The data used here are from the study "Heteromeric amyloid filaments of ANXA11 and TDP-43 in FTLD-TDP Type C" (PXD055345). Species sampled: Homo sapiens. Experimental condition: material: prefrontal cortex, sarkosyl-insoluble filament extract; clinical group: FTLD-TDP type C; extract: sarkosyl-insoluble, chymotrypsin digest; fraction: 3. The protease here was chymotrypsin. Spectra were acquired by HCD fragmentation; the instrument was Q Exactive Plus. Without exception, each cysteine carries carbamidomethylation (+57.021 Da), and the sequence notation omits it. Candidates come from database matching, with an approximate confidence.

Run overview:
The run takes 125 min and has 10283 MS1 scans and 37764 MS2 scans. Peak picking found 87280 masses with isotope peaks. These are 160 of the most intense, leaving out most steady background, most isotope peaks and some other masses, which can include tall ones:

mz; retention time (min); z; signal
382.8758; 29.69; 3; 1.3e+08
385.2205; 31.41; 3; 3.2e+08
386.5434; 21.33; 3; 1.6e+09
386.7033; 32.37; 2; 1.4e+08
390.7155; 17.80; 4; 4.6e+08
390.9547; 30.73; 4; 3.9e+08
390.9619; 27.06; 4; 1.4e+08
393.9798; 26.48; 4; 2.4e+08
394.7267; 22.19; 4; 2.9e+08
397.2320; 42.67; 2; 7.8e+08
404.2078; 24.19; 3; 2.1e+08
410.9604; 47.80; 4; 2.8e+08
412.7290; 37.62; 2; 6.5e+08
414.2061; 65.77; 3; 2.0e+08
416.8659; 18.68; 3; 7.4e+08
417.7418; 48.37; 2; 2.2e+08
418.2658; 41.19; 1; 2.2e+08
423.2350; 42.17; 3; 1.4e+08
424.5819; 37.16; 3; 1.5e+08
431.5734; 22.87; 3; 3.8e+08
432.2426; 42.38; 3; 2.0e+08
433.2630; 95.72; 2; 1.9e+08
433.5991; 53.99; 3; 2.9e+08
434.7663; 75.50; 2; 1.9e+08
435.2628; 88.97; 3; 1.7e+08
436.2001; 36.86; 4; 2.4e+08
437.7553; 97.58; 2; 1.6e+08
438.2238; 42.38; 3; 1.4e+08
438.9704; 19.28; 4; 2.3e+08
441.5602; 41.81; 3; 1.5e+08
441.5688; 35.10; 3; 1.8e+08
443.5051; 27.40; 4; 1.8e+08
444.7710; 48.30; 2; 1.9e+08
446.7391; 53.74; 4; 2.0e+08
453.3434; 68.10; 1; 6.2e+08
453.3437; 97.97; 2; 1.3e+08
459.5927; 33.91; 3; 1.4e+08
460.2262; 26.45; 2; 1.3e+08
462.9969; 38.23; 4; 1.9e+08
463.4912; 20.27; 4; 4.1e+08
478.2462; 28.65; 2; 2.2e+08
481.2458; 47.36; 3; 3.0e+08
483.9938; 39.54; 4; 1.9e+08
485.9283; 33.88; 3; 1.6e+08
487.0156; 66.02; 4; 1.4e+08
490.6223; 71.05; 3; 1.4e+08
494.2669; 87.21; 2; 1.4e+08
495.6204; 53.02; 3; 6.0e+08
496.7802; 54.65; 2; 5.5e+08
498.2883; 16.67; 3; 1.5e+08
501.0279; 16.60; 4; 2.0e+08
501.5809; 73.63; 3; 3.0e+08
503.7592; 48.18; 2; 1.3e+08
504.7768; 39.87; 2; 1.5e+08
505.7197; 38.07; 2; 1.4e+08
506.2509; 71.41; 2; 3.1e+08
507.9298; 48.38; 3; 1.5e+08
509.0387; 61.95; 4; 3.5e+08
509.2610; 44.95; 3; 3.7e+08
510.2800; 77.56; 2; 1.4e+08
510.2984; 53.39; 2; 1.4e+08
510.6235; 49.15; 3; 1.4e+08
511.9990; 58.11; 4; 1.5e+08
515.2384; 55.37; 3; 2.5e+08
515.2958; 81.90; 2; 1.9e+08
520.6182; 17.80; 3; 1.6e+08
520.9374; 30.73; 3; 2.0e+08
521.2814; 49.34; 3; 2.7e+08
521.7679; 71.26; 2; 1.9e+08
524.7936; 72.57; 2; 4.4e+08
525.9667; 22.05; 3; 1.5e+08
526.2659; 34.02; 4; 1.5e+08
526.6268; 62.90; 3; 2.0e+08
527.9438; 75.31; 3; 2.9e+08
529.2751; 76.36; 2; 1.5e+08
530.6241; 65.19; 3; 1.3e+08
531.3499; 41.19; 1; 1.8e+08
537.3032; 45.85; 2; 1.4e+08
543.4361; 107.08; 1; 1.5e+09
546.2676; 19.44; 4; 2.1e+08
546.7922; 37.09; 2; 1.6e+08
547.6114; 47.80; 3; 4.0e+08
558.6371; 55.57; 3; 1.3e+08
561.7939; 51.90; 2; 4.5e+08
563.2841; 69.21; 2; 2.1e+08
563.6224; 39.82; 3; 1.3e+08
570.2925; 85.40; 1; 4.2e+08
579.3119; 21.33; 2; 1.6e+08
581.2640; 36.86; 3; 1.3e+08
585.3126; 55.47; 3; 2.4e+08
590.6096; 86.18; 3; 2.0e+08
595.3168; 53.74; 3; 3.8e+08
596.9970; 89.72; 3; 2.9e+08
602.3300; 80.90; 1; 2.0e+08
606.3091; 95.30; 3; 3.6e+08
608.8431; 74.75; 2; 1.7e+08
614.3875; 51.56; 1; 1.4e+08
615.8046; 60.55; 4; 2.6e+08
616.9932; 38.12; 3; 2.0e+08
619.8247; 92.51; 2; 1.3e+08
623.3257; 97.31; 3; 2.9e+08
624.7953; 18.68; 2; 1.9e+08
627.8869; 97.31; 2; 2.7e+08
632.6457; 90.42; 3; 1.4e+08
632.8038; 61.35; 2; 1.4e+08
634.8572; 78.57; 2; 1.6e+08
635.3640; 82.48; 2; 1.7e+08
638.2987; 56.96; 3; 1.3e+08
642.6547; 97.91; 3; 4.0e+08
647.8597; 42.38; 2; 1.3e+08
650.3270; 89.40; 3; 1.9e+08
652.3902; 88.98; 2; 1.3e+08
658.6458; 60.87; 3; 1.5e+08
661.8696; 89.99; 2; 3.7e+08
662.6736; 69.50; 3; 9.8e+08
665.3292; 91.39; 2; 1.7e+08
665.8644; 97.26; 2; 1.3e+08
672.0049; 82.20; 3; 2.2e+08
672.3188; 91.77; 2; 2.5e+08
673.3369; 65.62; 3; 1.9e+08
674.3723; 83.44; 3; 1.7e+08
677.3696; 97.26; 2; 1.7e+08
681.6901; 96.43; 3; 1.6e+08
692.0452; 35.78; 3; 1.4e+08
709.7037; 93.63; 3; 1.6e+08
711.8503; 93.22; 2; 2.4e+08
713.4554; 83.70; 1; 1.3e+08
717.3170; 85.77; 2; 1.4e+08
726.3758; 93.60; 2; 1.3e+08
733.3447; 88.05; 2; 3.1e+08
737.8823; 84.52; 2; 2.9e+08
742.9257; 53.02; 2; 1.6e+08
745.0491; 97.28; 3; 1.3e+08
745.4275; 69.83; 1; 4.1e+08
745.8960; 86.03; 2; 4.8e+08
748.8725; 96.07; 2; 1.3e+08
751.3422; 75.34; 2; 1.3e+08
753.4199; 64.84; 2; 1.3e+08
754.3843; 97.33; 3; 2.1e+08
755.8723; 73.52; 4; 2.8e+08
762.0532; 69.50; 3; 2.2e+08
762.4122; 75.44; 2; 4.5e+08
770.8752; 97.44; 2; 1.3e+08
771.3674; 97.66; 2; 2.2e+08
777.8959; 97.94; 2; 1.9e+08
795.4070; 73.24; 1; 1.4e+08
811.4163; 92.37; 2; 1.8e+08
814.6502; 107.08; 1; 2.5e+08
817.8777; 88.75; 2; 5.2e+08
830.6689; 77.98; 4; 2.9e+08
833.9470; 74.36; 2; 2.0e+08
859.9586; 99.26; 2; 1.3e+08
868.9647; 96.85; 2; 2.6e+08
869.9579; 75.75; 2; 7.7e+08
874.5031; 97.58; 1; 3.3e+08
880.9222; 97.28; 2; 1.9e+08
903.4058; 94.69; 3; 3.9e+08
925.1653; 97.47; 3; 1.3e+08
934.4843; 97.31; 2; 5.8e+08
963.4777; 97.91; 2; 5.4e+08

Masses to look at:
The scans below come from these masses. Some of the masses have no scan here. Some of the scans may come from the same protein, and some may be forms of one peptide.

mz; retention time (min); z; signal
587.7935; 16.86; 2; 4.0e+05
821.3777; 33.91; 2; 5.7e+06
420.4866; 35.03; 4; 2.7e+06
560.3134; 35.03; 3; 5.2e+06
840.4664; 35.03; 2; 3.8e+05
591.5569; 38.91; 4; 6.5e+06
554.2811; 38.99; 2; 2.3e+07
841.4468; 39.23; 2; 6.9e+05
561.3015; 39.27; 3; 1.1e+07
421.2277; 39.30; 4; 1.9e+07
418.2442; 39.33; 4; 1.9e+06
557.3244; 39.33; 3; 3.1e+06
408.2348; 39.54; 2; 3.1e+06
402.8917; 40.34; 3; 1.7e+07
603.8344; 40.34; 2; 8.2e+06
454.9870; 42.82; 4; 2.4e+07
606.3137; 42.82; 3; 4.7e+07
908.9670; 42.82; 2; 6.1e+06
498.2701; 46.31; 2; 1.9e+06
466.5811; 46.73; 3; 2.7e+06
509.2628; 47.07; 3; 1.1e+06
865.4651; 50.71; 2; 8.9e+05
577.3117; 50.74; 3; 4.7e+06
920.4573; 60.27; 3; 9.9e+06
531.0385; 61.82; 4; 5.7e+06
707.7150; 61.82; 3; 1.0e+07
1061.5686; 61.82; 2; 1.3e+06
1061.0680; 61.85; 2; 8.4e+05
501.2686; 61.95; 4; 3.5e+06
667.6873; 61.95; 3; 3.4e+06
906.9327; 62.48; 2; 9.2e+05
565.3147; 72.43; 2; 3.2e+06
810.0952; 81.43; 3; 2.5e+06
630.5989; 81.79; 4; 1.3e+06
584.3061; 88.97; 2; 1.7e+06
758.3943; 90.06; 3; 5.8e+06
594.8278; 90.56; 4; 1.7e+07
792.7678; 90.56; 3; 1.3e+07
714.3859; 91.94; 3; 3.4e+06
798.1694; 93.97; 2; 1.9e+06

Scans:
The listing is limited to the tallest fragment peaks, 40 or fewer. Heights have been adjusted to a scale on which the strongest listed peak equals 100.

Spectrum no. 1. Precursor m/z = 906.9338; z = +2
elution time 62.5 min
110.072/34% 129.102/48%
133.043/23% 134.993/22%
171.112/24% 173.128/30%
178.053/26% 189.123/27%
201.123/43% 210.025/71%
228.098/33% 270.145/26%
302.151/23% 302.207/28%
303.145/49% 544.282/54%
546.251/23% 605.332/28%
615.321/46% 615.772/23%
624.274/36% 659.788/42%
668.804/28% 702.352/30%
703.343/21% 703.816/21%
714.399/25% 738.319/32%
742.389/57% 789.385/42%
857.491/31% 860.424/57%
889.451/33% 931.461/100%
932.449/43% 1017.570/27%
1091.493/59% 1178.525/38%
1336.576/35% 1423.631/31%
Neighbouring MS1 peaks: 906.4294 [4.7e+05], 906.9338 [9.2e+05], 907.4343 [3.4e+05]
Peaks accounted for:
189.12	y_2 +GL
302.21	y_3 +L
544.28	b_5
615.32	b_6 +A
702.35	b_7 +S
789.39	b_8 +S
860.42	b_9 +A
931.46	b_10 +A
1091.49	b_11 +C
546.25	b_11++
1178.53	b_12 +S
1336.58	b_14 +SA
668.80	b_14++
1423.63	b_15 +S
171.11	y_2-H2O
624.27	b_13-H2O++
659.79	b_14-H2O++
173.13	int SL-CO
201.12	int SL
133.04	imm C(cam)
First choice: SRSNVASSAACSSASSLGL isolated at M+1, firm, 99%
Protein: Alpha-internexin (INA, Q16352)

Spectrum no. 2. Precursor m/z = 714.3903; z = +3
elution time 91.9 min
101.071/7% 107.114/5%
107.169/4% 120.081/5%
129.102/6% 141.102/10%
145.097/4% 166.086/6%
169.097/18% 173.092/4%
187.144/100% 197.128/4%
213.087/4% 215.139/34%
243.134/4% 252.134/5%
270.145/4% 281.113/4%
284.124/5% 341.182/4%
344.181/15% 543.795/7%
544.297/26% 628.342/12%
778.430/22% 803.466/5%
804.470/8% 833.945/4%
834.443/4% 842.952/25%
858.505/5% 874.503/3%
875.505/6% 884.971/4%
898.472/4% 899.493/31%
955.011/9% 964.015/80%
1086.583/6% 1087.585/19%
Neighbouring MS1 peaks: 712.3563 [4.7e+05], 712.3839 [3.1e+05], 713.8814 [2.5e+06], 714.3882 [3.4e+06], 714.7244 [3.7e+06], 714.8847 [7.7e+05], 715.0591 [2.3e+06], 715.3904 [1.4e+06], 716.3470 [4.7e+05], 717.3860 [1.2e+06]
Peaks accounted for:
858.51	y_7
778.43	y_14++
842.95	y_15++ +E
899.49	y_16++ +I
964.02	y_17++ +E
215.14	b_2 +TI
344.18	b_3 +E
884.97	b_16++
833.95	y_15-H2O++
834.44	y_15-NH3++
955.01	y_17-H2O++
197.13	b_2-H2O
187.14	a_2
243.13	int IE
101.07	imm Q
First choice: TIEIEGLRGANESLERQIL, good, 90%
Protein: Alpha-internexin (INA, Q16352)

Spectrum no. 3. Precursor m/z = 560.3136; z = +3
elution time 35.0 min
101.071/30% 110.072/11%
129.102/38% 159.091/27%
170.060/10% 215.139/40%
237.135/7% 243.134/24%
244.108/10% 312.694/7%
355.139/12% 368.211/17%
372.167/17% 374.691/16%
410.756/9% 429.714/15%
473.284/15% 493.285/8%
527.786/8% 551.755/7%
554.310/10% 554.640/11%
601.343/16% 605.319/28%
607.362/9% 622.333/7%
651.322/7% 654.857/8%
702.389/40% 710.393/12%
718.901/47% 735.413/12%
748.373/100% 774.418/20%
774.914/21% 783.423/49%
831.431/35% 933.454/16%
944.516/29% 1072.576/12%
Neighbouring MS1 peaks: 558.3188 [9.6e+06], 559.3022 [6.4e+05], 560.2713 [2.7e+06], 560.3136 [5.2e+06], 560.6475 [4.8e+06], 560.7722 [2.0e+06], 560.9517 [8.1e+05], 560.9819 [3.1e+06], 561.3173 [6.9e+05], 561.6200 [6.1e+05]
Peaks accounted for:
473.28	y_4
601.34	y_5 +Q
702.39	y_6 +T
831.43	y_7 +E
944.52	y_8 +L
1072.58	y_9 +Q
605.32	y_10++ +H
654.86	y_11++ +V
718.90	y_12++ +K
783.42	y_13++ +E
243.13	b_2 +IE
607.36	b_5 +KVH
735.41	b_6 +Q
368.21	b_6++
774.42	b_13++
527.79	y_9-H2O++
710.39	y_12-NH3++
774.91	y_13-NH3++
215.14	a_2
554.31	precursor-H2O+++
554.64	precursor-NH3+++
237.14	int VH
493.29	int KVHQ
101.07	imm Q
110.07	imm H
First choice: IEKVHQLETQNRAL, firm, 99%
Protein: Alpha-internexin (INA, Q16352)

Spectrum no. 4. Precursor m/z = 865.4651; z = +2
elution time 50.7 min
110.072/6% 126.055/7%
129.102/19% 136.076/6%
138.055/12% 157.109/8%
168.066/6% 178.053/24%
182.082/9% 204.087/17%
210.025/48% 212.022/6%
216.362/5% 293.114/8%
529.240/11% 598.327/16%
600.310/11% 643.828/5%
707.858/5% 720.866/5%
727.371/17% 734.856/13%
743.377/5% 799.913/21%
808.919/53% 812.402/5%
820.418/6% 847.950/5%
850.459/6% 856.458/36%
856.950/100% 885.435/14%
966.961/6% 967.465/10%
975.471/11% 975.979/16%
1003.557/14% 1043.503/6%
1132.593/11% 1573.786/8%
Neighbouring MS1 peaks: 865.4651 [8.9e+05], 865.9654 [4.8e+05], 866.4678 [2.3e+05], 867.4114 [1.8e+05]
Peaks accounted for:
1003.56	y_10
1132.59	y_11 +E
598.33	b_5
727.37	b_6 +E
885.44	b_8 +AS
1043.50	b_10 +SA
600.31	b_11++ +R
643.83	b_12++ +S
707.86	b_13++ +Q
743.38	b_14++ +A
799.91	b_15++ +L
734.86	b_14-NH3++
856.46	precursor-H2O++
856.95	precursor-NH3++
First choice: RAQLEEASSARSQALL, firm, 99%
Protein: Alpha-internexin (INA, Q16352)

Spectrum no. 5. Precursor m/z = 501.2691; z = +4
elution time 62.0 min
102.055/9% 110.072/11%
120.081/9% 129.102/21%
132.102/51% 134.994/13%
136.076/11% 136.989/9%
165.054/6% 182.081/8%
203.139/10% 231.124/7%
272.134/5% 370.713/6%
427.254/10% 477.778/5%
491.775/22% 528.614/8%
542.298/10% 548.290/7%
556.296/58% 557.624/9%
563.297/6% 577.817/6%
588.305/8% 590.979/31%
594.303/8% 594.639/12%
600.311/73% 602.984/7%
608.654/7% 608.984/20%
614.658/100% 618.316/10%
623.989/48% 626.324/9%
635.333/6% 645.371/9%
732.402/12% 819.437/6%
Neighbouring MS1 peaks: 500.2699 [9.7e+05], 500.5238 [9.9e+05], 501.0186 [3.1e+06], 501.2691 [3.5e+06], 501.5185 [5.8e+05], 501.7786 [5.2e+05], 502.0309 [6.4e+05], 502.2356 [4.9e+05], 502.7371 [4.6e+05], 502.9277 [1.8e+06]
Peaks accounted for:
132.10	y_1 +L
203.14	y_2 +A
645.37	y_6
732.40	y_7 +S
819.44	y_8 +S
272.13	b_2 +RD
370.71	b_6++
427.25	b_7++ +L
491.78	b_8++ +E
556.30	b_9++ +E
635.33	b_11++ +AS
528.61	b_14+++ +SAR
557.62	b_15+++ +S
600.31	b_16+++ +Q
623.99	b_17+++ +A
626.32	b_11-H2O++
102.06	imm E
First choice: RDLRAQLEEASSARSQAL isolated at M+1, firm, 99%
Protein: Alpha-internexin (INA, Q16352)

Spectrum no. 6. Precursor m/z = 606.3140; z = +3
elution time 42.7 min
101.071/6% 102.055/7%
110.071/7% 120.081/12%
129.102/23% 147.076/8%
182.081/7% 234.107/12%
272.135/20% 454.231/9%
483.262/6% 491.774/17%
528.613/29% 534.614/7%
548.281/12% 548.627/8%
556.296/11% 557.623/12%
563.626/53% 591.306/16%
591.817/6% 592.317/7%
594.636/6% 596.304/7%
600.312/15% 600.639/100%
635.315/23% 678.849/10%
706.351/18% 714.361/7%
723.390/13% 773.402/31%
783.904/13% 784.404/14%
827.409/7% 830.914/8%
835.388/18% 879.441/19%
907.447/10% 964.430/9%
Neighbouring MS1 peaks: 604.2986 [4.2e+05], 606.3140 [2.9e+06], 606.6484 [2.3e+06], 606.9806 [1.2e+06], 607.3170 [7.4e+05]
Peaks accounted for:
147.08	y_1 +Q
234.11	y_2 +S
548.28	y_5 +SAR
635.32	y_6 +S
706.35	y_7 +A
835.39	y_8 +E
964.43	y_9 +E
773.40	y_14++
830.91	y_15++ +D
272.14	b_2 +RD
491.77	b_8++
556.30	b_9++ +E
591.82	b_10++ +A
678.85	b_12++ +SS
714.36	b_13++ +A
723.39	b_6-NH3
483.26	b_8-NH3++
783.90	b_14-NH3++
827.41	b_15-NH3++
600.31	precursor-H2O+++
600.64	precursor-NH3+++
101.07	imm Q
102.06	imm E
592.32	b_10++ isotope
784.40	b_14-NH3++ isotope
First choice: RDLRAQLEEASSARSQ, firm, 99%
Protein: Alpha-internexin (INA, Q16352)

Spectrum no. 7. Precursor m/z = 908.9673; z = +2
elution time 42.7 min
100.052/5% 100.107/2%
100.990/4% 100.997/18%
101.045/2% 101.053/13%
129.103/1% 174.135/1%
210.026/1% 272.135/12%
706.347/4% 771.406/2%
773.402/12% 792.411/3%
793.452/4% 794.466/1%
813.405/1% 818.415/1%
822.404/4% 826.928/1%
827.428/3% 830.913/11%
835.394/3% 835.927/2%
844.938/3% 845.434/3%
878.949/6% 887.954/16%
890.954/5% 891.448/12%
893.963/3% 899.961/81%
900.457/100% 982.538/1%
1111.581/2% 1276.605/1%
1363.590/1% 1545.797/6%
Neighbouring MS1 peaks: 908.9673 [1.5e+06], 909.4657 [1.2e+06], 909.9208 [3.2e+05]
The same neutral mass as scan 6, at another charge and at about the same time. Recurring here: that scan's b_2, y_7, y_8, y_14++ and y_15++.
Peaks accounted for:
706.35	y_7
835.39	y_8 +E
1276.61	y_12
1545.80	y_14 +LR
773.40	y_14++
830.91	y_15++ +D
272.14	b_2 +RD
982.54	b_8
1111.58	b_9 +E
792.41	b_14++
835.93	b_15++ +S
822.40	y_15-NH3++
826.93	b_15-H2O++
827.43	b_15-NH3++
899.96	precursor-H2O++
900.46	precursor-NH3++
First choice: RDLRAQLEEASSARSQ, good, 90%
Protein: Alpha-internexin (INA, Q16352)

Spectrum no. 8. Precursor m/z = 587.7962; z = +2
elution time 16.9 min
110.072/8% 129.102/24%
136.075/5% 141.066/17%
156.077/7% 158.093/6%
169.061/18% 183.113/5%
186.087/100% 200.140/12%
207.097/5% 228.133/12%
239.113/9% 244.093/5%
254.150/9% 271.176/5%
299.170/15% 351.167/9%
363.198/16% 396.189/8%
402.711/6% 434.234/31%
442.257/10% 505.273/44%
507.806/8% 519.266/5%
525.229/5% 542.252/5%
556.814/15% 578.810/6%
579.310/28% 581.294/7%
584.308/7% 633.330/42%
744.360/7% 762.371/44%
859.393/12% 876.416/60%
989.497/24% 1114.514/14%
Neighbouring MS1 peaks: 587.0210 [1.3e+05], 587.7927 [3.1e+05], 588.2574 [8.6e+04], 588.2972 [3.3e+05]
Peaks accounted for:
207.10	y_2 +ST
363.20	y_3 +R
434.23	y_4 +A
505.27	y_5 +A
633.33	y_6 +Q
762.37	y_7 +E
876.42	y_8 +N
989.50	y_9 +L
186.09	b_2 +AN
299.17	b_3 +L
542.25	b_5 +NE
744.36	y_7-H2O
859.39	y_8-NH3
169.06	b_2-NH3
396.19	b_4-NH3
525.23	b_5-NH3
158.09	a_2
271.18	a_3
200.14	int NL-CO
228.13	int NL
244.09	int NE
First choice: ANLNEQAARST, firm, 99%
Protein: Alpha-internexin (INA, Q16352)

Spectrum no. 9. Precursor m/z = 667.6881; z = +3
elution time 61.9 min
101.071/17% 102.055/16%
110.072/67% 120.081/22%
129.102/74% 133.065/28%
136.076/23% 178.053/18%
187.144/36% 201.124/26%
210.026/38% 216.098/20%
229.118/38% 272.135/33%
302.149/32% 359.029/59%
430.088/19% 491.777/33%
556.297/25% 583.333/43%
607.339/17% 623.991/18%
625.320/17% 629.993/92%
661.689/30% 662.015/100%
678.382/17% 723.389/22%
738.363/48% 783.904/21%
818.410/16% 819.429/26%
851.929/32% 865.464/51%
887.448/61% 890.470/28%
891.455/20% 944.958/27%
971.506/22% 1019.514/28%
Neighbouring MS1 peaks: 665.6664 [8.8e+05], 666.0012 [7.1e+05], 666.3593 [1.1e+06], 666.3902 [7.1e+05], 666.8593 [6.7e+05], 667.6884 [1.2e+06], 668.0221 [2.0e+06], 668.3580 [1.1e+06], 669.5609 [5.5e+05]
Relative to scan 6, the neutral mass is about 184.12 Da heavier. Recurring here: that scan's b_2, b_8++ and b_9++. Shifted by that mass, divided by the ion's charge: that scan's y_6 to 819.43 (y_8 here), y_7 to 890.47 (y_9 here), y_8 to 1019.51 (y_10 here), y_14++ to 865.46 (y_16++ here).
Peaks accounted for:
819.43	y_8
890.47	y_9 +A
1019.51	y_10 +E
865.46	y_16++
272.14	b_2 +RD
491.78	b_8++
556.30	b_9++ +E
723.39	b_6-NH3
783.90	b_14-NH3++
891.46	b_16-NH3++
661.69	precursor-H2O+++
662.02	precursor-NH3+++
101.07	imm Q
102.06	imm E
First choice: RDLRAQLEEASSARSQAL, tentative, 60%
Protein: Alpha-internexin (INA, Q16352), if the peptide is right

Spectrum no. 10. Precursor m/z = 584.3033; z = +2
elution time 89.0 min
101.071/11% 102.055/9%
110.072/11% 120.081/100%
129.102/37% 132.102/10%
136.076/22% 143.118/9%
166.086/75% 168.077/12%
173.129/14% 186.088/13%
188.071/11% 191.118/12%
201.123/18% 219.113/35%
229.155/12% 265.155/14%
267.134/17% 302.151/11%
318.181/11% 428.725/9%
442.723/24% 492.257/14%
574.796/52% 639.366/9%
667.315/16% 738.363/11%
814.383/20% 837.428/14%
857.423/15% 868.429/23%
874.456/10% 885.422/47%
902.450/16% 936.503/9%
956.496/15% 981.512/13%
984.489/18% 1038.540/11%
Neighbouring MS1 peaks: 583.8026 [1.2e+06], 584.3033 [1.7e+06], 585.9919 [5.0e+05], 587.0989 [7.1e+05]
Peaks accounted for:
166.09	y_1 +F
265.16	y_2 +V
639.37	y_5 +RFA
868.43	y_7 +ND
981.51	y_8 +L
1038.54	y_9 +G
186.09	b_2 +QG
902.45	b_8
318.18	y_3-H2O
168.08	b_2-H2O
667.32	b_6-NH3
814.38	b_7-NH3
885.42	b_8-NH3
442.72	b_8-H2O++
984.49	b_9-NH3
492.26	b_9-H2O++
101.07	a_1
874.46	a_8
574.80	precursor-H2O++
191.12	int FA-CO
219.11	int FA
120.08	imm F
First choice: QGLNDRFAVF isolated at M+1, firm, 99%
Protein: Alpha-internexin (INA, Q16352)

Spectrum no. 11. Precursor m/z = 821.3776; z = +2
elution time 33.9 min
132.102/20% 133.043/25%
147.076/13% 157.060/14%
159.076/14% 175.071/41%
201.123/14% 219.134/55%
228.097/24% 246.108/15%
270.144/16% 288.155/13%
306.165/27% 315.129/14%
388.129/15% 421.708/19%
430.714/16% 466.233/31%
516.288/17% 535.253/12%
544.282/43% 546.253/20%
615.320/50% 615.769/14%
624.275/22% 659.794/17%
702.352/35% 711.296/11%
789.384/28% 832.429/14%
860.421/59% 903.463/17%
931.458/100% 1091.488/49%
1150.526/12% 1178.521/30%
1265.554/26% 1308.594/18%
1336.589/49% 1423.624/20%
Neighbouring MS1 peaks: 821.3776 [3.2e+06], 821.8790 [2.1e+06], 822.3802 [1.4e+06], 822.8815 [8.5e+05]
Peaks accounted for:
132.10	y_1 +L
219.13	y_2 +S
306.17	y_3 +S
711.30	y_7
544.28	b_5
615.32	b_6 +A
702.35	b_7 +S
789.38	b_8 +S
860.42	b_9 +A
430.71	b_9++
931.46	b_10 +A
466.23	b_10++
1091.49	b_11 +C
546.25	b_11++
1178.52	b_12 +S
1265.55	b_13 +S
1336.59	b_14 +A
1423.62	b_15 +S
201.12	y_2-H2O
288.16	y_3-H2O
421.71	b_9-H2O++
624.28	b_13-H2O++
659.79	b_14-H2O++
516.29	a_5
832.43	a_9
903.46	a_10
1150.53	a_12
1308.59	a_14
147.08	int SS-CO
157.06	int SS-H2O
159.08	int AS
175.07	int SS
228.10	int ASS-H2O
246.11	int ASS
133.04	imm C(cam)
First choice: SRSNVASSAACSSASSL, firm, 99%
Protein: Alpha-internexin (INA, Q16352)

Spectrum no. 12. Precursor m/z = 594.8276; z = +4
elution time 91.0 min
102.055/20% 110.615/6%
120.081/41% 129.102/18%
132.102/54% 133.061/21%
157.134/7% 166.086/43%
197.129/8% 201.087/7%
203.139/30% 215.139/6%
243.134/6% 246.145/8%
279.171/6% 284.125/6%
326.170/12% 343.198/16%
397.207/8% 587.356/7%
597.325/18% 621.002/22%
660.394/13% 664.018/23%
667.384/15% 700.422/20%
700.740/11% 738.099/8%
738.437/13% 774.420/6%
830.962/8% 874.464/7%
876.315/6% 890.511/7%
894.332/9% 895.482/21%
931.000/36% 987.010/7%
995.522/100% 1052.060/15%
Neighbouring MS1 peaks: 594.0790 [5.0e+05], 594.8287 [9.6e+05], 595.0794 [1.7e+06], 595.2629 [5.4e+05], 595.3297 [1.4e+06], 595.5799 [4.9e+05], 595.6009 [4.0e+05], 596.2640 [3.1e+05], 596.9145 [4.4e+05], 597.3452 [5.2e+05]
Peaks accounted for:
132.10	y_1 +L
203.14	y_2 +A
243.13	b_2 +IE
774.42	b_13++
830.96	b_14++ +L
895.48	b_15++ +E
597.33	b_15+++
931.00	b_16++ +A
621.00	b_16+++
995.52	b_17++ +E
664.02	b_17+++
1052.06	b_18++ +L
987.01	b_17-NH3++
215.14	a_2
201.09	int EA
102.06	imm E
First choice: IEKVHQLETQNRALEAELAAL, good, 90%
Protein: Alpha-internexin (INA, Q16352)

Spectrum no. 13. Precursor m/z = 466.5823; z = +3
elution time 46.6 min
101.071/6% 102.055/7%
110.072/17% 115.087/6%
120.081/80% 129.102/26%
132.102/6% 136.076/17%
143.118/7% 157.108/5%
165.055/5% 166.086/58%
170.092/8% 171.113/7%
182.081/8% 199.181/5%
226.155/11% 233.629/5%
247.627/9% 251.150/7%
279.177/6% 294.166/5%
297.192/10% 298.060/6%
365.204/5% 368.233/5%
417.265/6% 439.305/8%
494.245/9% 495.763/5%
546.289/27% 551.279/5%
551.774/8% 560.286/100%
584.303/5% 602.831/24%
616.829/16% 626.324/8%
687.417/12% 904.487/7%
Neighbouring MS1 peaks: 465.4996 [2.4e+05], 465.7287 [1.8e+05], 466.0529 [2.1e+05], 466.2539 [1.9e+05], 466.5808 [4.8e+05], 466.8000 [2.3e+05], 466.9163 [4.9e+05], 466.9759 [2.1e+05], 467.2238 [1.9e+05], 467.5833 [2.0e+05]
Peaks accounted for:
166.09	y_1 +F
904.49	y_8
294.17	b_2 +RH
365.20	b_3 +A
494.25	b_4 +E
247.63	b_4++
495.76	b_9++
560.29	b_10++ +E
616.83	b_11++ +L
546.29	y_5-H2O
551.28	b_10-H2O++
551.77	b_10-NH3++
626.32	int PSRVGE
102.06	imm E
110.07	imm H
120.08	imm F
First choice: RHAEPSRVGELF, firm, 99%
Protein: Alpha-internexin (INA, Q16352)

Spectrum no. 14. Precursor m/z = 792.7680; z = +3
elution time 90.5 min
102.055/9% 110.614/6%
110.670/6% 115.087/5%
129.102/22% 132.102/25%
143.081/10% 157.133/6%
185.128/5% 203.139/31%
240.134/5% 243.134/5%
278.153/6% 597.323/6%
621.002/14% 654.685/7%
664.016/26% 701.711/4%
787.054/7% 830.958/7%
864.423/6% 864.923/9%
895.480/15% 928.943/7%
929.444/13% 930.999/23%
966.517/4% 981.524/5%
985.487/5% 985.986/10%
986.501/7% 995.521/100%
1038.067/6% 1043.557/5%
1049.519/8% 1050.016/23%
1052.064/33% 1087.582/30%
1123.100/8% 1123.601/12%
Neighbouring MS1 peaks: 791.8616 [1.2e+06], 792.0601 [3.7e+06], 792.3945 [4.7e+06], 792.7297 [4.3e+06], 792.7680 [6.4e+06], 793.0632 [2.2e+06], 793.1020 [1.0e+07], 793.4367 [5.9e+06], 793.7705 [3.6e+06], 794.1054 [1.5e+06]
Same neutral mass as scan 12, in a different charge state. Shared peaks include that scan's b_2, b_14++, b_15++, b_16++, b_17++, b_18++, y_1 and y_2.
Peaks accounted for:
132.10	y_1 +L
203.14	y_2 +A
243.13	b_2 +IE
830.96	b_14++
895.48	b_15++ +E
931.00	b_16++ +A
995.52	b_17++ +E
1052.06	b_18++ +L
1087.58	b_19++ +A
1123.10	b_20++ +A
185.13	y_2-H2O
1123.60	y_20-NH3++
1043.56	b_18-NH3++
115.09	int AA-CO
143.08	int AA
102.06	imm E
First choice: IEKVHQLETQNRALEAELAAL, good, 90%
Protein: Alpha-internexin (INA, Q16352)

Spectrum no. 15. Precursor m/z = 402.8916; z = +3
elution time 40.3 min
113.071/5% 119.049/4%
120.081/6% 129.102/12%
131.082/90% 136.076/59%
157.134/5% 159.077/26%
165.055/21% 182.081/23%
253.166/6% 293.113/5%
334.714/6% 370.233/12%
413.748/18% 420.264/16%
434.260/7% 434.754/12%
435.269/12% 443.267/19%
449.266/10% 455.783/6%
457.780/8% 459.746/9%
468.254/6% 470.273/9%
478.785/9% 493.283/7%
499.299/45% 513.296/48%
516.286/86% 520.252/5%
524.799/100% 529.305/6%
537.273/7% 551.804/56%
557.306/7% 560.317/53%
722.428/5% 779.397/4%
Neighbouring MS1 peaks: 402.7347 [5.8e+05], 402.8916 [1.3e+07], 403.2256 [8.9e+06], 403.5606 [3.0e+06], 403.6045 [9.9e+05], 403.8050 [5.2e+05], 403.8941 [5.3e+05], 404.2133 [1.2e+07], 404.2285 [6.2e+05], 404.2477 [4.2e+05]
Peaks accounted for:
182.08	y_1 +Y
537.27	y_4 +RAQ
779.40	y_6 +EI
468.25	y_7++ +R
524.80	y_8++ +L
560.32	y_9++ +A
159.08	b_2 +SA
557.31	b_5 +LRE
413.75	b_7++ +IR
449.27	b_8++ +A
513.30	b_9++ +Q
293.11	y_2-NH3
520.25	y_4-NH3
459.75	y_7-NH3++
516.29	y_8-NH3++
551.80	y_9-NH3++
131.08	a_2
529.31	a_5
470.27	int ALRE
136.08	imm Y
First choice: SALREIRAQY, firm, 99%
Protein: Alpha-internexin (INA, Q16352)

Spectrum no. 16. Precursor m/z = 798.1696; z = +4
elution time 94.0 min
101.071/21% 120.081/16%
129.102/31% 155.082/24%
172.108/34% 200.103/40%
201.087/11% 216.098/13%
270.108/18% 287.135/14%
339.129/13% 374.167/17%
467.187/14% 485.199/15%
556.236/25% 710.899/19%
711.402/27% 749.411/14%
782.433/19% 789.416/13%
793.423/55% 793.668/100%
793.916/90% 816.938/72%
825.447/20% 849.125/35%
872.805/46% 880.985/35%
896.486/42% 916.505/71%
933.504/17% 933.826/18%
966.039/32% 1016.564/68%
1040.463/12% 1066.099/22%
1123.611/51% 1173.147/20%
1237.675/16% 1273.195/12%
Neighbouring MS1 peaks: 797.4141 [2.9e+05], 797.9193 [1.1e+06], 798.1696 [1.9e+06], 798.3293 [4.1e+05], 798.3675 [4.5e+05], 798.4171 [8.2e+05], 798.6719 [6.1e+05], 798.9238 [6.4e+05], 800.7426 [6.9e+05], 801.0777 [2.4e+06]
Peaks accounted for:
710.90	y_12++
816.94	y_14++ +PD
880.99	y_15++ +K
916.51	y_16++ +A
966.04	y_17++ +V
1016.56	y_18++ +T
1066.10	y_19++ +V
1123.61	y_20++ +D
749.41	y_20+++
1173.15	y_21++ +V
782.43	y_21+++
1237.68	y_22++ +E
825.45	y_22+++
1273.20	y_23++ +A
849.13	y_23+++
872.81	y_24+++ +A
896.49	y_25+++ +A
200.10	b_2 +QA
287.14	b_3 +S
374.17	b_4 +S
270.11	b_3-NH3
485.20	b_5-NH3
556.24	b_6-NH3
1040.46	b_11-H2O
101.07	a_1
172.11	a_2
793.42	precursor-H2O++++
793.67	precursor-NH3++++
201.09	int AE
216.10	int SQ
711.40	y_12++ isotope
793.92	precursor-NH3++++ isotope
First choice: QASSQAAAEVDVTVAKPDLTSALREIRAQY isolated at M+1, firm, 99%
Protein: Alpha-internexin (INA, Q16352)

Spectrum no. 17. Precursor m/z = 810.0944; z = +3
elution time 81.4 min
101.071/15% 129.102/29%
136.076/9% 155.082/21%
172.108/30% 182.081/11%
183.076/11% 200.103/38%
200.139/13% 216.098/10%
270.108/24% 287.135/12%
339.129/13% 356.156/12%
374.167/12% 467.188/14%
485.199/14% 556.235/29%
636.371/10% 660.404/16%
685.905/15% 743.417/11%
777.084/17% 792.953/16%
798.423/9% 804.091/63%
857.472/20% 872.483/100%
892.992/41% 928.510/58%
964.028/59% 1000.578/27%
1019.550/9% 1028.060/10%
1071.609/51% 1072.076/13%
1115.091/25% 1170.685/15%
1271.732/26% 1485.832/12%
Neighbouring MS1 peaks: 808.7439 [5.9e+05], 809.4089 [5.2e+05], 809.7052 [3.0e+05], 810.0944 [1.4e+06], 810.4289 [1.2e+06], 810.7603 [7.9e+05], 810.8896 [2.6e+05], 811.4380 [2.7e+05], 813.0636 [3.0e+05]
Peaks accounted for:
660.40	y_6
872.48	y_8 +PD
1000.58	y_9 +K
1071.61	y_10 +A
1170.69	y_11 +V
1271.73	y_12 +T
636.37	y_12++
685.91	y_13++ +V
1485.83	y_14 +D
743.42	y_14++
792.95	y_15++ +V
857.47	y_16++ +E
892.99	y_17++ +A
928.51	y_18++ +A
964.03	y_19++ +A
1028.06	y_20++ +Q
1115.09	y_22++ +SS
200.10	b_2 +QA
287.14	b_3 +S
374.17	b_4 +S
1019.55	y_20-NH3++
183.08	b_2-NH3
270.11	b_3-NH3
356.16	b_4-H2O
485.20	b_5-NH3
556.24	b_6-NH3
101.07	a_1
172.11	a_2
804.09	precursor-H2O+++
200.14	int AK
216.10	int SQ
First choice: QASSQAAAEVDVTVAKPDLTSALR, firm, 99%
Protein: Alpha-internexin (INA, Q16352)

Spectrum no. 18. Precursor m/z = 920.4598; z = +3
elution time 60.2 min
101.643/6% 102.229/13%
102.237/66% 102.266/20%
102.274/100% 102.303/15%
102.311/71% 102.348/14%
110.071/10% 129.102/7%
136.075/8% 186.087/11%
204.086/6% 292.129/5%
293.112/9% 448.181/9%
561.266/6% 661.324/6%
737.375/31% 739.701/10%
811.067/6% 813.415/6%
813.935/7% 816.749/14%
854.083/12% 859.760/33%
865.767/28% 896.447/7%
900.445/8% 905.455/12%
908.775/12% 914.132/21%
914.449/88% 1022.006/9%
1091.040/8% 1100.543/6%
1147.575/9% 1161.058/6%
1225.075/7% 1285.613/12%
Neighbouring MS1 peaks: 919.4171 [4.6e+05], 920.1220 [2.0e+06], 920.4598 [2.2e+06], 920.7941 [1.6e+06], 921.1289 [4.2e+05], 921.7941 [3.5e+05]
Peaks accounted for:
448.18	y_3 +HEY
561.27	y_4 +I
737.38	y_12++
896.45	y_23+++
186.09	b_2 +AN
1285.61	b_12
813.42	b_15++ +AIR
293.11	y_2-H2O
1100.54	y_19-NH3++
1091.04	b_20-NH3++
1147.58	b_21-NH3++
914.45	precursor-NH3+++
110.07	imm H
136.08	imm Y
First choice: ANLNEQAARSTEAIRASREEIHEY isolated at M+1, tentative, 60%
Protein: Alpha-internexin (INA, Q16352), if the peptide is right

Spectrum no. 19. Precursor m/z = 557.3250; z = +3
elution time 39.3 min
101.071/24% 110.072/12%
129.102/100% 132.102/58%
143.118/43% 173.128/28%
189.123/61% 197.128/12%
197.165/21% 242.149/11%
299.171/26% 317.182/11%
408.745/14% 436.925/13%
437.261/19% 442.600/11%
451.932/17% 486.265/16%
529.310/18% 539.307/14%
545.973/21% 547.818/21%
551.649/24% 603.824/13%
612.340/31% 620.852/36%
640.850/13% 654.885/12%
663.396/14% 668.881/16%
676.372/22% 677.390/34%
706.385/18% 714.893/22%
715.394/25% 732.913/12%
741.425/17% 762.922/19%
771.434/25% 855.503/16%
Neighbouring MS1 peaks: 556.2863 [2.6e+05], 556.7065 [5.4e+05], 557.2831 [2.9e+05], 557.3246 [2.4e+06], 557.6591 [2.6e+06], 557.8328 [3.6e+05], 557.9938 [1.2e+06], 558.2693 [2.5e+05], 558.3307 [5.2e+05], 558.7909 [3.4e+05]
Peaks accounted for:
132.10	y_1 +L
189.12	y_2 +G
317.18	y_3 +Q
714.89	y_12++
771.43	y_13++ +I
855.50	b_7
620.85	b_10++ +KEQ
677.39	b_11++ +L
741.43	b_12++ +Q
299.17	y_3-H2O
706.39	y_12-NH3++
762.92	y_13-NH3++
547.82	b_9-H2O++
612.34	b_10-NH3++
668.88	b_11-NH3++
732.91	b_12-NH3++
551.65	precursor-NH3+++
242.15	int QL
101.07	imm Q
715.39	y_12++ isotope
First choice: KIIRTNEKEQLQGL, firm, 99%
Protein: Alpha-internexin (INA, Q16352)

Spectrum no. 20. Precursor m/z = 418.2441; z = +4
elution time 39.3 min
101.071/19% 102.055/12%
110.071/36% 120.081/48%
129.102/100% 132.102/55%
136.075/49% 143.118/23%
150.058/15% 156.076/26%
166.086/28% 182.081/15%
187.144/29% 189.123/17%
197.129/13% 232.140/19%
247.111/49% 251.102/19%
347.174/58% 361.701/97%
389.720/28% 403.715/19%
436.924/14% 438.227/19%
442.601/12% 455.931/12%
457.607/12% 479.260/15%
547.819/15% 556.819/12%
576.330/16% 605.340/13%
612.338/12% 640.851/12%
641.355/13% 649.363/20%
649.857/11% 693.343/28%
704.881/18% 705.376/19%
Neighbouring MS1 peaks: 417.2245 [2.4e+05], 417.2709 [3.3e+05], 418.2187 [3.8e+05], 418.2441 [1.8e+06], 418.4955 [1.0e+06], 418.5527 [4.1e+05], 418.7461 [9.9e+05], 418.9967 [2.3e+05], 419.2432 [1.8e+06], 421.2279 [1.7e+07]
Peaks accounted for:
132.10	y_1 +L
189.12	y_2 +G
556.82	b_9++
547.82	b_9-H2O++
612.34	b_10-NH3++
101.07	imm Q
102.06	imm E
First choice: KIIRTNEKEQLQGL, tentative, 60%
Protein: Alpha-internexin (INA, Q16352), if the peptide is right

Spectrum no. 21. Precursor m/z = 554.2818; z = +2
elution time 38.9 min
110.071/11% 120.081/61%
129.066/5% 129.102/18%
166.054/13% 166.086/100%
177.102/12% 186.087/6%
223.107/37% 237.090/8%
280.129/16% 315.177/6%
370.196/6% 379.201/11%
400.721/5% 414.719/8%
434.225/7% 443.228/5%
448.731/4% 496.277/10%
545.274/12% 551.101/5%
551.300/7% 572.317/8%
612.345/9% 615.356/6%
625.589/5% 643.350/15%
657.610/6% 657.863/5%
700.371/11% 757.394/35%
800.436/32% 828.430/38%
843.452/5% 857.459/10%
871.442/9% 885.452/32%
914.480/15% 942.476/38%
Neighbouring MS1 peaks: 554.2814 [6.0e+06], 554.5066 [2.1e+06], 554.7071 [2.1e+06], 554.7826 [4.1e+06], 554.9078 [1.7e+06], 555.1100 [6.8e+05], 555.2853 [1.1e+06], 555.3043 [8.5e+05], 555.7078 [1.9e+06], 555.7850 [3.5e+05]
Peaks accounted for:
166.09	y_1 +F
223.11	y_2 +G
280.13	y_3 +G
315.18	b_3 +SAR
572.32	b_6 +LSG
643.35	b_7 +A
700.37	b_8 +G
757.39	b_9 +G
379.20	b_9++
828.43	b_10 +A
414.72	b_10++
885.45	b_11 +G
443.23	b_11++
942.48	b_12 +G
370.20	b_9-H2O++
434.23	b_11-H2O++
615.36	a_7
800.44	a_10
857.46	a_11
914.48	a_12
545.27	precursor-H2O++
129.07	int GA
186.09	int GAG
120.08	imm F
First choice: SARLSGAGGAGGF, firm, 99%
Protein: Alpha-internexin (INA, Q16352)

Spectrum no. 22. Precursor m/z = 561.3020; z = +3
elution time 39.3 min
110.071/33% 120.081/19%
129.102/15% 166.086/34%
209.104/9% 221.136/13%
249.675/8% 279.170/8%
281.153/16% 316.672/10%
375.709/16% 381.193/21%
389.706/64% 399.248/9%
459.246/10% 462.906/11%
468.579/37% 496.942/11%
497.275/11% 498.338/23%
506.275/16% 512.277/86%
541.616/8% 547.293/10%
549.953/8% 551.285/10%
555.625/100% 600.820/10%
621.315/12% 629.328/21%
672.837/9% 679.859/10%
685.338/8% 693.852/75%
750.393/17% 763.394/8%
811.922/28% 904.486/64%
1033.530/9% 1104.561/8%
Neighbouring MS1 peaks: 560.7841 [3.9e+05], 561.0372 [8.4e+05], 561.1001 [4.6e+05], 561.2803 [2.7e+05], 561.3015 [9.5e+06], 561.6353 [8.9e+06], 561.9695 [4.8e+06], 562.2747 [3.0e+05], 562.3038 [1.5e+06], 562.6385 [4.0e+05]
Against scan 13, the neutral mass is about 284.16 Da heavier. The peaks in common include that scan's y_1 and y_8. Moved by the same mass, divided by the ion's charge: scan 13's b_4++ to 389.71 (b_6++ here).
Peaks accounted for:
166.09	y_1 +F
279.17	y_2 +L
904.49	y_8
1033.53	y_9 +E
1104.56	y_10 +A
621.32	y_11++ +H
763.39	y_13++ +QR
221.14	b_3++ +RQR
389.71	b_6++ +HAE
281.15	b_4-NH3++
316.67	b_5-NH3++
381.19	b_6-NH3++
551.29	b_9-NH3++
600.82	b_10-NH3++
629.33	b_11-NH3++
693.85	b_12-NH3++
750.39	b_13-NH3++
555.63	precursor-NH3+++
209.10	int HA
110.07	imm H
120.08	imm F
First choice: RQRHAEPSRVGELF, firm, 99%
Protein: Alpha-internexin (INA, Q16352)

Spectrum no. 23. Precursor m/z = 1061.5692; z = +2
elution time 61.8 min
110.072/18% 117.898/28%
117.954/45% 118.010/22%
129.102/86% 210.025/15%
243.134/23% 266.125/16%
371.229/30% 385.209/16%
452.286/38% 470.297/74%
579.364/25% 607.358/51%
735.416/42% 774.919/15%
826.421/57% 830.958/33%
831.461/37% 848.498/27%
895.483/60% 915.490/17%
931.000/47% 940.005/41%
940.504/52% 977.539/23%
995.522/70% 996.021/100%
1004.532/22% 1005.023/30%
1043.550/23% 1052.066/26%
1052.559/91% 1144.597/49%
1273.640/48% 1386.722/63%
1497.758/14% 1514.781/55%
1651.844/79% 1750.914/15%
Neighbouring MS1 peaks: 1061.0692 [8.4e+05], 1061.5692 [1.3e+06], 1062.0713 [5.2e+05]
Peaks accounted for:
915.49	y_8
1043.55	y_9 +Q
1144.60	y_10 +T
1273.64	y_11 +E
1386.72	y_12 +L
1514.78	y_13 +Q
1651.84	y_14 +H
826.42	y_14++
1750.91	y_15 +V
940.01	y_16++ +K
1004.53	y_17++ +E
243.13	b_2 +IE
371.23	b_3 +K
470.30	b_4 +V
607.36	b_5 +H
735.42	b_6 +Q
848.50	b_7 +L
977.54	b_8 +E
830.96	b_14++
895.48	b_15++ +E
931.00	b_16++ +A
995.52	b_17++ +E
1497.76	y_13-NH3
996.02	y_17-NH3++
452.29	b_4-H2O
579.36	a_5
1052.07	precursor-H2O++
1052.56	precursor-NH3++
266.13	int HQ
385.21	int ALEA
110.07	imm H
831.46	b_14++ isotope
940.50	y_16++ isotope
First choice: IEKVHQLETQNRALEAEL isolated at M+1, firm, 99%
Protein: Alpha-internexin (INA, Q16352)

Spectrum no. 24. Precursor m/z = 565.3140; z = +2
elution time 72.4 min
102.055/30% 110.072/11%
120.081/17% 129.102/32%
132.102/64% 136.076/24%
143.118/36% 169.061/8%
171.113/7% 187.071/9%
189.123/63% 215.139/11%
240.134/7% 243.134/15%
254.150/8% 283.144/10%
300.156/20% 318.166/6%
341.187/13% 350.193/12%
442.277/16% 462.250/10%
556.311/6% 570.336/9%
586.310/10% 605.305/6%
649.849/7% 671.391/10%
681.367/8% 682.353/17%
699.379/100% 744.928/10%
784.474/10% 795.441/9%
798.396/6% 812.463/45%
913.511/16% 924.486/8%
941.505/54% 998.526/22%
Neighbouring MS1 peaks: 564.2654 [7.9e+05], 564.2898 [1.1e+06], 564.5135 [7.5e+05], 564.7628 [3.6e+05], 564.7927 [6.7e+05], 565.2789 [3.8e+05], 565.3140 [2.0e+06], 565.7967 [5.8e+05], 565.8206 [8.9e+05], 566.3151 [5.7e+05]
Peaks accounted for:
132.10	y_1 +L
189.12	y_2 +G
318.17	y_3 +E
570.34	b_5
699.38	b_6 +E
350.19	b_6++
812.46	b_7 +I
941.51	b_8 +E
998.53	b_9 +G
171.11	y_2-H2O
300.16	y_3-H2O
681.37	b_6-H2O
682.35	b_6-NH3
341.19	b_6-H2O++
795.44	b_7-NH3
924.49	b_8-NH3
462.25	b_8-H2O++
913.51	a_8
556.31	precursor-H2O++
169.06	int EG-H2O
187.07	int EG
215.14	int TI
243.13	int IE
442.28	int ARTI
102.06	imm E
First choice: QARTIEIEGL, firm, 99%
Protein: Alpha-internexin (INA, Q16352)

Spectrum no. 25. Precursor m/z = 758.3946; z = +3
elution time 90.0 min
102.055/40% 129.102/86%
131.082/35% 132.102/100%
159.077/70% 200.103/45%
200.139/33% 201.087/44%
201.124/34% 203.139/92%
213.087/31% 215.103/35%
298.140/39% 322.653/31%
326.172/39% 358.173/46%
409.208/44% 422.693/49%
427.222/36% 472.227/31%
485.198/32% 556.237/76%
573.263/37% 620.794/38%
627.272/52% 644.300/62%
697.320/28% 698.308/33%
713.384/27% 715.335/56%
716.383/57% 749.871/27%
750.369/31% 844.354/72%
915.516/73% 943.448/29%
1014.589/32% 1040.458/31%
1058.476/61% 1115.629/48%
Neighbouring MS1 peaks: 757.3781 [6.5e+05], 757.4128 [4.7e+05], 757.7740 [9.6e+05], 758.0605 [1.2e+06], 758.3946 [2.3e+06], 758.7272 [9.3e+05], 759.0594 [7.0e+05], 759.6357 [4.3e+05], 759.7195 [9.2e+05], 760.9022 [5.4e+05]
Peaks accounted for:
132.10	y_1 +L
203.14	y_2 +A
716.38	y_7
915.52	y_9 +AK
1014.59	y_10 +V
1115.63	y_11 +T
200.10	b_2 +QA
573.26	b_6
644.30	b_7 +A
715.34	b_8 +A
943.45	b_10 +EV
1058.48	b_11 +D
485.20	b_5-NH3
556.24	b_6-NH3
627.27	b_7-NH3
697.32	b_8-H2O
698.31	b_8-NH3
1040.46	b_11-H2O
131.08	int AS-CO
159.08	int AS
200.14	int AK
201.09	int AE
201.12	int VT
213.09	int PD
215.10	int VD
326.17	int PDL
358.17	int SQAA
427.22	int PDLT
102.06	imm E
First choice: QASSQAAAEVDVTVAKPDLTSAL isolated at M+1, firm, 99%
Protein: Alpha-internexin (INA, Q16352)

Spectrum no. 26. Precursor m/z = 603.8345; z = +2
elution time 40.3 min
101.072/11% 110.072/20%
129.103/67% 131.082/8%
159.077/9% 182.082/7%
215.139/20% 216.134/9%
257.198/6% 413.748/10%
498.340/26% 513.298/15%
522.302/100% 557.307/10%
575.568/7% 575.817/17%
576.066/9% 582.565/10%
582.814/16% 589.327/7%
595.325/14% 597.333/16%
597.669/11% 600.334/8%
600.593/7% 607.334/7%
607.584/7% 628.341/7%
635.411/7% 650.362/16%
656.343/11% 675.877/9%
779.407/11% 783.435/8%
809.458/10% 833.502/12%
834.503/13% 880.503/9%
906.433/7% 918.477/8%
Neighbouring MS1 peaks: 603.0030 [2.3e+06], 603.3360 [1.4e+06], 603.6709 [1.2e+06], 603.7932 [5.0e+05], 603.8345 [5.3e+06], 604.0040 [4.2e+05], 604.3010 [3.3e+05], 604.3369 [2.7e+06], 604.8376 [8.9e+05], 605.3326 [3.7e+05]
Same neutral mass as scan 15, at another charge and at about the same time. The peaks in common include scan 15's b_2, b_5, b_7++, b_9++, y_1 and y_6.
Peaks accounted for:
182.08	y_1 +Y
650.36	y_5
779.41	y_6 +E
159.08	b_2 +SA
557.31	b_5 +LRE
413.75	b_7++ +IR
513.30	b_9++ +AQ
918.48	y_7-NH3
809.46	b_7-NH3
880.50	b_8-NH3
131.08	a_2
595.33	precursor-NH3++
101.07	imm Q
First choice: SALREIRAQY, firm, 99%
Protein: Alpha-internexin (INA, Q16352)

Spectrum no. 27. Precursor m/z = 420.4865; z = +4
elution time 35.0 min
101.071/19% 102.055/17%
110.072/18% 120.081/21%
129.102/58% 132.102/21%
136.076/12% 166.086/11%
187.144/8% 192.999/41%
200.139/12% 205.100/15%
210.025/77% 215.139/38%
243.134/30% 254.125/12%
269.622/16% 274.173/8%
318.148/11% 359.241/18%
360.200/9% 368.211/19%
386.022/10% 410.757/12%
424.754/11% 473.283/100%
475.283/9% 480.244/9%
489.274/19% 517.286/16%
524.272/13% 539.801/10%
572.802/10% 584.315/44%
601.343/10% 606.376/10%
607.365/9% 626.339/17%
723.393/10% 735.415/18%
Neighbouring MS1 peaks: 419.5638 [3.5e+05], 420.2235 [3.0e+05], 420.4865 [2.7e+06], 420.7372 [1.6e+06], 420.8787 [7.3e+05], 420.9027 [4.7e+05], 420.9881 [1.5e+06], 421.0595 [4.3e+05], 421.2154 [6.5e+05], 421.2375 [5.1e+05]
The same neutral mass as scan 3, at another charge and at about the same time. The peaks in common include that scan's b_2, b_6, b_6++, y_4 and y_5.
Peaks accounted for:
132.10	y_1 +L
359.24	y_3 +RA
473.28	y_4 +N
601.34	y_5 +Q
243.13	b_2 +IE
735.42	b_6
368.21	b_6++
424.75	b_7++ +L
489.27	b_8++ +E
539.80	b_9++ +T
360.20	b_9+++
584.32	y_5-NH3
215.14	a_2
101.07	imm Q
102.06	imm E
110.07	imm H
First choice: IEKVHQLETQNRAL, firm, 99%
Protein: Alpha-internexin (INA, Q16352)

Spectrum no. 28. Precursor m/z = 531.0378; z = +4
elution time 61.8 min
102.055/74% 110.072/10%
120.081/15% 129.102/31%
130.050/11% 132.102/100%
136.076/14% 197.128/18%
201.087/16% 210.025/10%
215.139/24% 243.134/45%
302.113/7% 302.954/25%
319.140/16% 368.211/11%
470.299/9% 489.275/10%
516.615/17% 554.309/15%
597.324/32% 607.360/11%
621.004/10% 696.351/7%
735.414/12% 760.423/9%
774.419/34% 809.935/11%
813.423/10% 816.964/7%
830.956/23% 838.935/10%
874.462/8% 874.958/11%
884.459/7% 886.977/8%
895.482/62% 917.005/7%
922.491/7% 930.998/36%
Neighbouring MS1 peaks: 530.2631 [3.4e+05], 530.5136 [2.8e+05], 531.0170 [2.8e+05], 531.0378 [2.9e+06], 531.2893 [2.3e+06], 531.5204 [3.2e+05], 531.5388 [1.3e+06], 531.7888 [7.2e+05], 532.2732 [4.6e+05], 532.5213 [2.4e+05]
Compared with scan 12, this peptide measures about 255.16 Da lighter. Recurring here: scan 12's b_2, b_13++, b_14++, b_15++, b_15+++, b_16++, b_16+++ and y_1.
Peaks accounted for:
132.10	y_1 +L
243.13	b_2 +IE
470.30	b_4 +KV
607.36	b_5 +H
735.41	b_6 +Q
368.21	b_6++
489.28	b_8++ +LE
774.42	b_13++
516.62	b_13+++
830.96	b_14++ +L
554.31	b_14+++
895.48	b_15++ +E
597.32	b_15+++
931.00	b_16++ +A
621.00	b_16+++
886.98	b_15-NH3++
922.49	b_16-NH3++
215.14	a_2
201.09	int EA
102.06	imm E
110.07	imm H
First choice: IEKVHQLETQNRALEAEL, firm, 99%
Protein: Alpha-internexin (INA, Q16352)

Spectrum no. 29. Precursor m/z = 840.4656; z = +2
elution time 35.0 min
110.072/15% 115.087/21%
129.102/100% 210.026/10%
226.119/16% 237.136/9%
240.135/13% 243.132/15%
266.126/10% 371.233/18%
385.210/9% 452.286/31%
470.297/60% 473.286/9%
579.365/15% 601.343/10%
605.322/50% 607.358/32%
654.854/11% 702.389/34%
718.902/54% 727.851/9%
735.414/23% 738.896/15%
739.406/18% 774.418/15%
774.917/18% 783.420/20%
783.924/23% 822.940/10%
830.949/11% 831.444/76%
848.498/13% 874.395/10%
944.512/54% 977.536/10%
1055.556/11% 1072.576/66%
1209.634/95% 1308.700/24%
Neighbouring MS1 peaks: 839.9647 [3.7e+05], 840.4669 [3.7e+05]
Peaks accounted for:
473.29	y_4
601.34	y_5 +Q
702.39	y_6 +T
831.44	y_7 +E
944.51	y_8 +L
1072.58	y_9 +Q
1209.63	y_10 +H
605.32	y_10++
1308.70	y_11 +V
654.85	y_11++
718.90	y_12++ +K
783.42	y_13++ +E
243.13	b_2 +IE
371.23	b_3 +K
470.30	b_4 +V
607.36	b_5 +H
735.41	b_6 +Q
848.50	b_7 +L
977.54	b_8 +E
738.90	b_12++
774.42	b_13++ +A
1055.56	y_9-NH3
774.92	y_13-NH3++
452.29	b_4-H2O
579.37	a_5
830.95	precursor-H2O++
237.14	int VH
266.13	int HQ
110.07	imm H
783.92	y_13++ isotope
First choice: IEKVHQLETQNRAL isolated at M+1, firm, 99%
Protein: Alpha-internexin (INA, Q16352)

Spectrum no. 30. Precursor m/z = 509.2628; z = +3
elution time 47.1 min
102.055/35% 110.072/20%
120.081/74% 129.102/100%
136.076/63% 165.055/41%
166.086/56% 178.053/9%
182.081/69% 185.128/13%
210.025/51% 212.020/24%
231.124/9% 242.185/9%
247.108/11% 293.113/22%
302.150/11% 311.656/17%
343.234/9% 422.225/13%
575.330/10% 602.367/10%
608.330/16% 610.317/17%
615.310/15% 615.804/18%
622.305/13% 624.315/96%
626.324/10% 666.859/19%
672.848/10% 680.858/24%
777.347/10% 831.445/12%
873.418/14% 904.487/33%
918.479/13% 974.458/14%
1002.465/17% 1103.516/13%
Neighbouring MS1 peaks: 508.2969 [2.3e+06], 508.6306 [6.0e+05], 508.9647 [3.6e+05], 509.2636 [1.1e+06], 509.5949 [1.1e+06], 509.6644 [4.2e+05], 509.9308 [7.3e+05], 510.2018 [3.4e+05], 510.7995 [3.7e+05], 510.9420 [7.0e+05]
Peaks accounted for:
182.08	y_1 +Y
242.19	b_2 +KI
343.23	b_3 +T
608.33	b_12++
672.85	b_13++ +E
293.11	y_2-H2O
102.06	imm E
120.08	imm F
136.08	imm Y
First choice: KITPGARGAFSEEY, good, 90%
Protein: 2',3'-cyclic-nucleotide 3'-phosphodiesterase (CNP, P09543)

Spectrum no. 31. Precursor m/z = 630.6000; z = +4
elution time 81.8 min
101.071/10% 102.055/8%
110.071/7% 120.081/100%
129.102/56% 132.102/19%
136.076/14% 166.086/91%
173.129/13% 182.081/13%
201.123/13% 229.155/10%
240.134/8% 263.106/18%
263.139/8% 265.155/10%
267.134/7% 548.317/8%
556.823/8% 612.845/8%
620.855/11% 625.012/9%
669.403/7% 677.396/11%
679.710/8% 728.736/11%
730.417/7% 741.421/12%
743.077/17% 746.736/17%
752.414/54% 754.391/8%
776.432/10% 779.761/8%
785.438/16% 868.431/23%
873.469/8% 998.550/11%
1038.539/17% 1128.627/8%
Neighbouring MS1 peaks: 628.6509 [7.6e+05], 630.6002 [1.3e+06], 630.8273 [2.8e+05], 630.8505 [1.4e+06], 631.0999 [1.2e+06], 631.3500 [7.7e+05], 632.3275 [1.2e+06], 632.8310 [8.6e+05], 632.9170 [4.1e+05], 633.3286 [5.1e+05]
Against scan 19, this peptide measures about 849.42 Da heavier. Recurring here: scan 19's b_10++, b_11++ and b_12++. Moved by the same mass: scan 19's y_2 to 1038.54 (y_9 here).
Peaks accounted for:
166.09	y_1 +F
265.16	y_2 +V
754.39	y_6
868.43	y_7 +N
1038.54	y_9 +GL
556.82	b_9++
620.86	b_10++ +Q
677.40	b_11++ +L
741.42	b_12++ +Q
679.71	b_17+++
728.74	b_18+++ +F
752.41	b_19+++ +A
785.44	b_20+++ +V
548.32	b_9-NH3++
101.07	imm Q
102.06	imm E
120.08	imm F
First choice: KIIRTNEKEQLQGLNDRFAVF, firm, 99%
Protein: Alpha-internexin (INA, Q16352)

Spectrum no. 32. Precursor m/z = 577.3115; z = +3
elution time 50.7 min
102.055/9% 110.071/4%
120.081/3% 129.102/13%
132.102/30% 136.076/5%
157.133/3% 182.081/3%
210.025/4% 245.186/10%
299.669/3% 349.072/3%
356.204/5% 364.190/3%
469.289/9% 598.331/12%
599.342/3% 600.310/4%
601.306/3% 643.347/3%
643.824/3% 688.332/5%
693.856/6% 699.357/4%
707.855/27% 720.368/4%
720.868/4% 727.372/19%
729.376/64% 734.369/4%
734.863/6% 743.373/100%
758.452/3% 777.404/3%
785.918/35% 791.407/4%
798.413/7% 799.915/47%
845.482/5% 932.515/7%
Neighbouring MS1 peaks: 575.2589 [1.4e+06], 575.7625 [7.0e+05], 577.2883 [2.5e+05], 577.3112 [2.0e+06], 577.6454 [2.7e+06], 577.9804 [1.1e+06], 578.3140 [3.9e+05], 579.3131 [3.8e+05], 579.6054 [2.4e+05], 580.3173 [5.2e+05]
The same neutral mass as scan 4, in a different charge state and at about the same time. The peaks in common include that scan's b_5, b_6, b_11++, b_12++, b_13++, b_14++ and b_15++.
Peaks accounted for:
132.10	y_1 +L
245.19	y_2 +L
758.45	y_7
845.48	y_8 +S
932.52	y_9 +S
356.20	b_3 +RAQ
469.29	b_4 +L
598.33	b_5 +E
299.67	b_5++
727.37	b_6 +E
364.19	b_6++
798.41	b_7 +A
600.31	b_11++
643.82	b_12++ +S
707.86	b_13++ +Q
743.37	b_14++ +A
799.92	b_15++ +L
734.37	b_14-H2O++
734.86	b_14-NH3++
791.41	b_15-NH3++
102.06	imm E
First choice: RAQLEEASSARSQALL, firm, 99%
Protein: Alpha-internexin (INA, Q16352)

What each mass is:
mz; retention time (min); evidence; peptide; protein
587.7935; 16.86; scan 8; ANLNEQAARST; INA
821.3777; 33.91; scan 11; SRSNVASSAACSSASSL; INA
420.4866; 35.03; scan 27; IEKVHQLETQNRAL; INA
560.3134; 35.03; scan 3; IEKVHQLETQNRAL; INA
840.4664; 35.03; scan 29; IEKVHQLETQNRAL isolated at M+1; INA
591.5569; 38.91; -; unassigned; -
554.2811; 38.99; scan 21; SARLSGAGGAGGF; INA
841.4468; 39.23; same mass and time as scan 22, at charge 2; RQRHAEPSRVGELF; INA
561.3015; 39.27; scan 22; RQRHAEPSRVGELF; INA
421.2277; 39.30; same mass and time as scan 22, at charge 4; RQRHAEPSRVGELF; INA
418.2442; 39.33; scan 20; KIIRTNEKEQLQGL (uncertain); INA, if the peptide is right
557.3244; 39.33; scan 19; KIIRTNEKEQLQGL; INA
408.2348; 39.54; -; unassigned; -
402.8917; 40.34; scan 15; SALREIRAQY; INA
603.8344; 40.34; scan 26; SALREIRAQY; INA
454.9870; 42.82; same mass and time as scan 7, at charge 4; RDLRAQLEEASSARSQ; INA
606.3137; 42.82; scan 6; RDLRAQLEEASSARSQ; INA
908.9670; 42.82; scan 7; RDLRAQLEEASSARSQ; INA
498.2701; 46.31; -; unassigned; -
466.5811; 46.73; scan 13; RHAEPSRVGELF; INA
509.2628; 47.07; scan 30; KITPGARGAFSEEY; CNP
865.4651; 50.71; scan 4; RAQLEEASSARSQALL; INA
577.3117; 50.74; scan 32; RAQLEEASSARSQALL; INA
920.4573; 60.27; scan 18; ANLNEQAARSTEAIRASREEIHEY isolated at M+1 (uncertain); INA, if the peptide is right
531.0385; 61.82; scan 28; IEKVHQLETQNRALEAEL; INA
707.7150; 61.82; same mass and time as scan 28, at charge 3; IEKVHQLETQNRALEAEL; INA
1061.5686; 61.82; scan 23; IEKVHQLETQNRALEAEL isolated at M+1; INA
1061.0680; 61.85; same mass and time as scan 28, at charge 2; IEKVHQLETQNRALEAEL; INA
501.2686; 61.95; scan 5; RDLRAQLEEASSARSQAL isolated at M+1; INA
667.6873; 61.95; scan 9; RDLRAQLEEASSARSQAL (uncertain); INA, if the peptide is right
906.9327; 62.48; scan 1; SRSNVASSAACSSASSLGL isolated at M+1; INA
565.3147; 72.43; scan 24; QARTIEIEGL; INA
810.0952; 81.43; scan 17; QASSQAAAEVDVTVAKPDLTSALR; INA
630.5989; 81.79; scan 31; KIIRTNEKEQLQGLNDRFAVF; INA
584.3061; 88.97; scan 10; QGLNDRFAVF isolated at M+1; INA
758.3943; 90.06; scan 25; QASSQAAAEVDVTVAKPDLTSAL isolated at M+1; INA
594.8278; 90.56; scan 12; IEKVHQLETQNRALEAELAAL; INA
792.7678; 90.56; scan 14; IEKVHQLETQNRALEAELAAL; INA
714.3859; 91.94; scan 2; TIEIEGLRGANESLERQIL; INA
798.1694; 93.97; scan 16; QASSQAAAEVDVTVAKPDLTSALREIRAQY isolated at M+1; INA

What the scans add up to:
- Scans 1, 2, 3, 4, 5, 6, 7, 8, 10, 11, 12, 13, 14, 15, 16, 17, 19, 21, 22, 23, 24, 25, 26, 27, 28, 29, 31 and 32: 21 peptides of Alpha-internexin (INA, Q16352). These scans cover residues 26-38, 44-62, 88-143, 148-166, 243-272, 292-302 and 320-341 of its 499 residues. Scans 9, 18 and 20 may belong here too.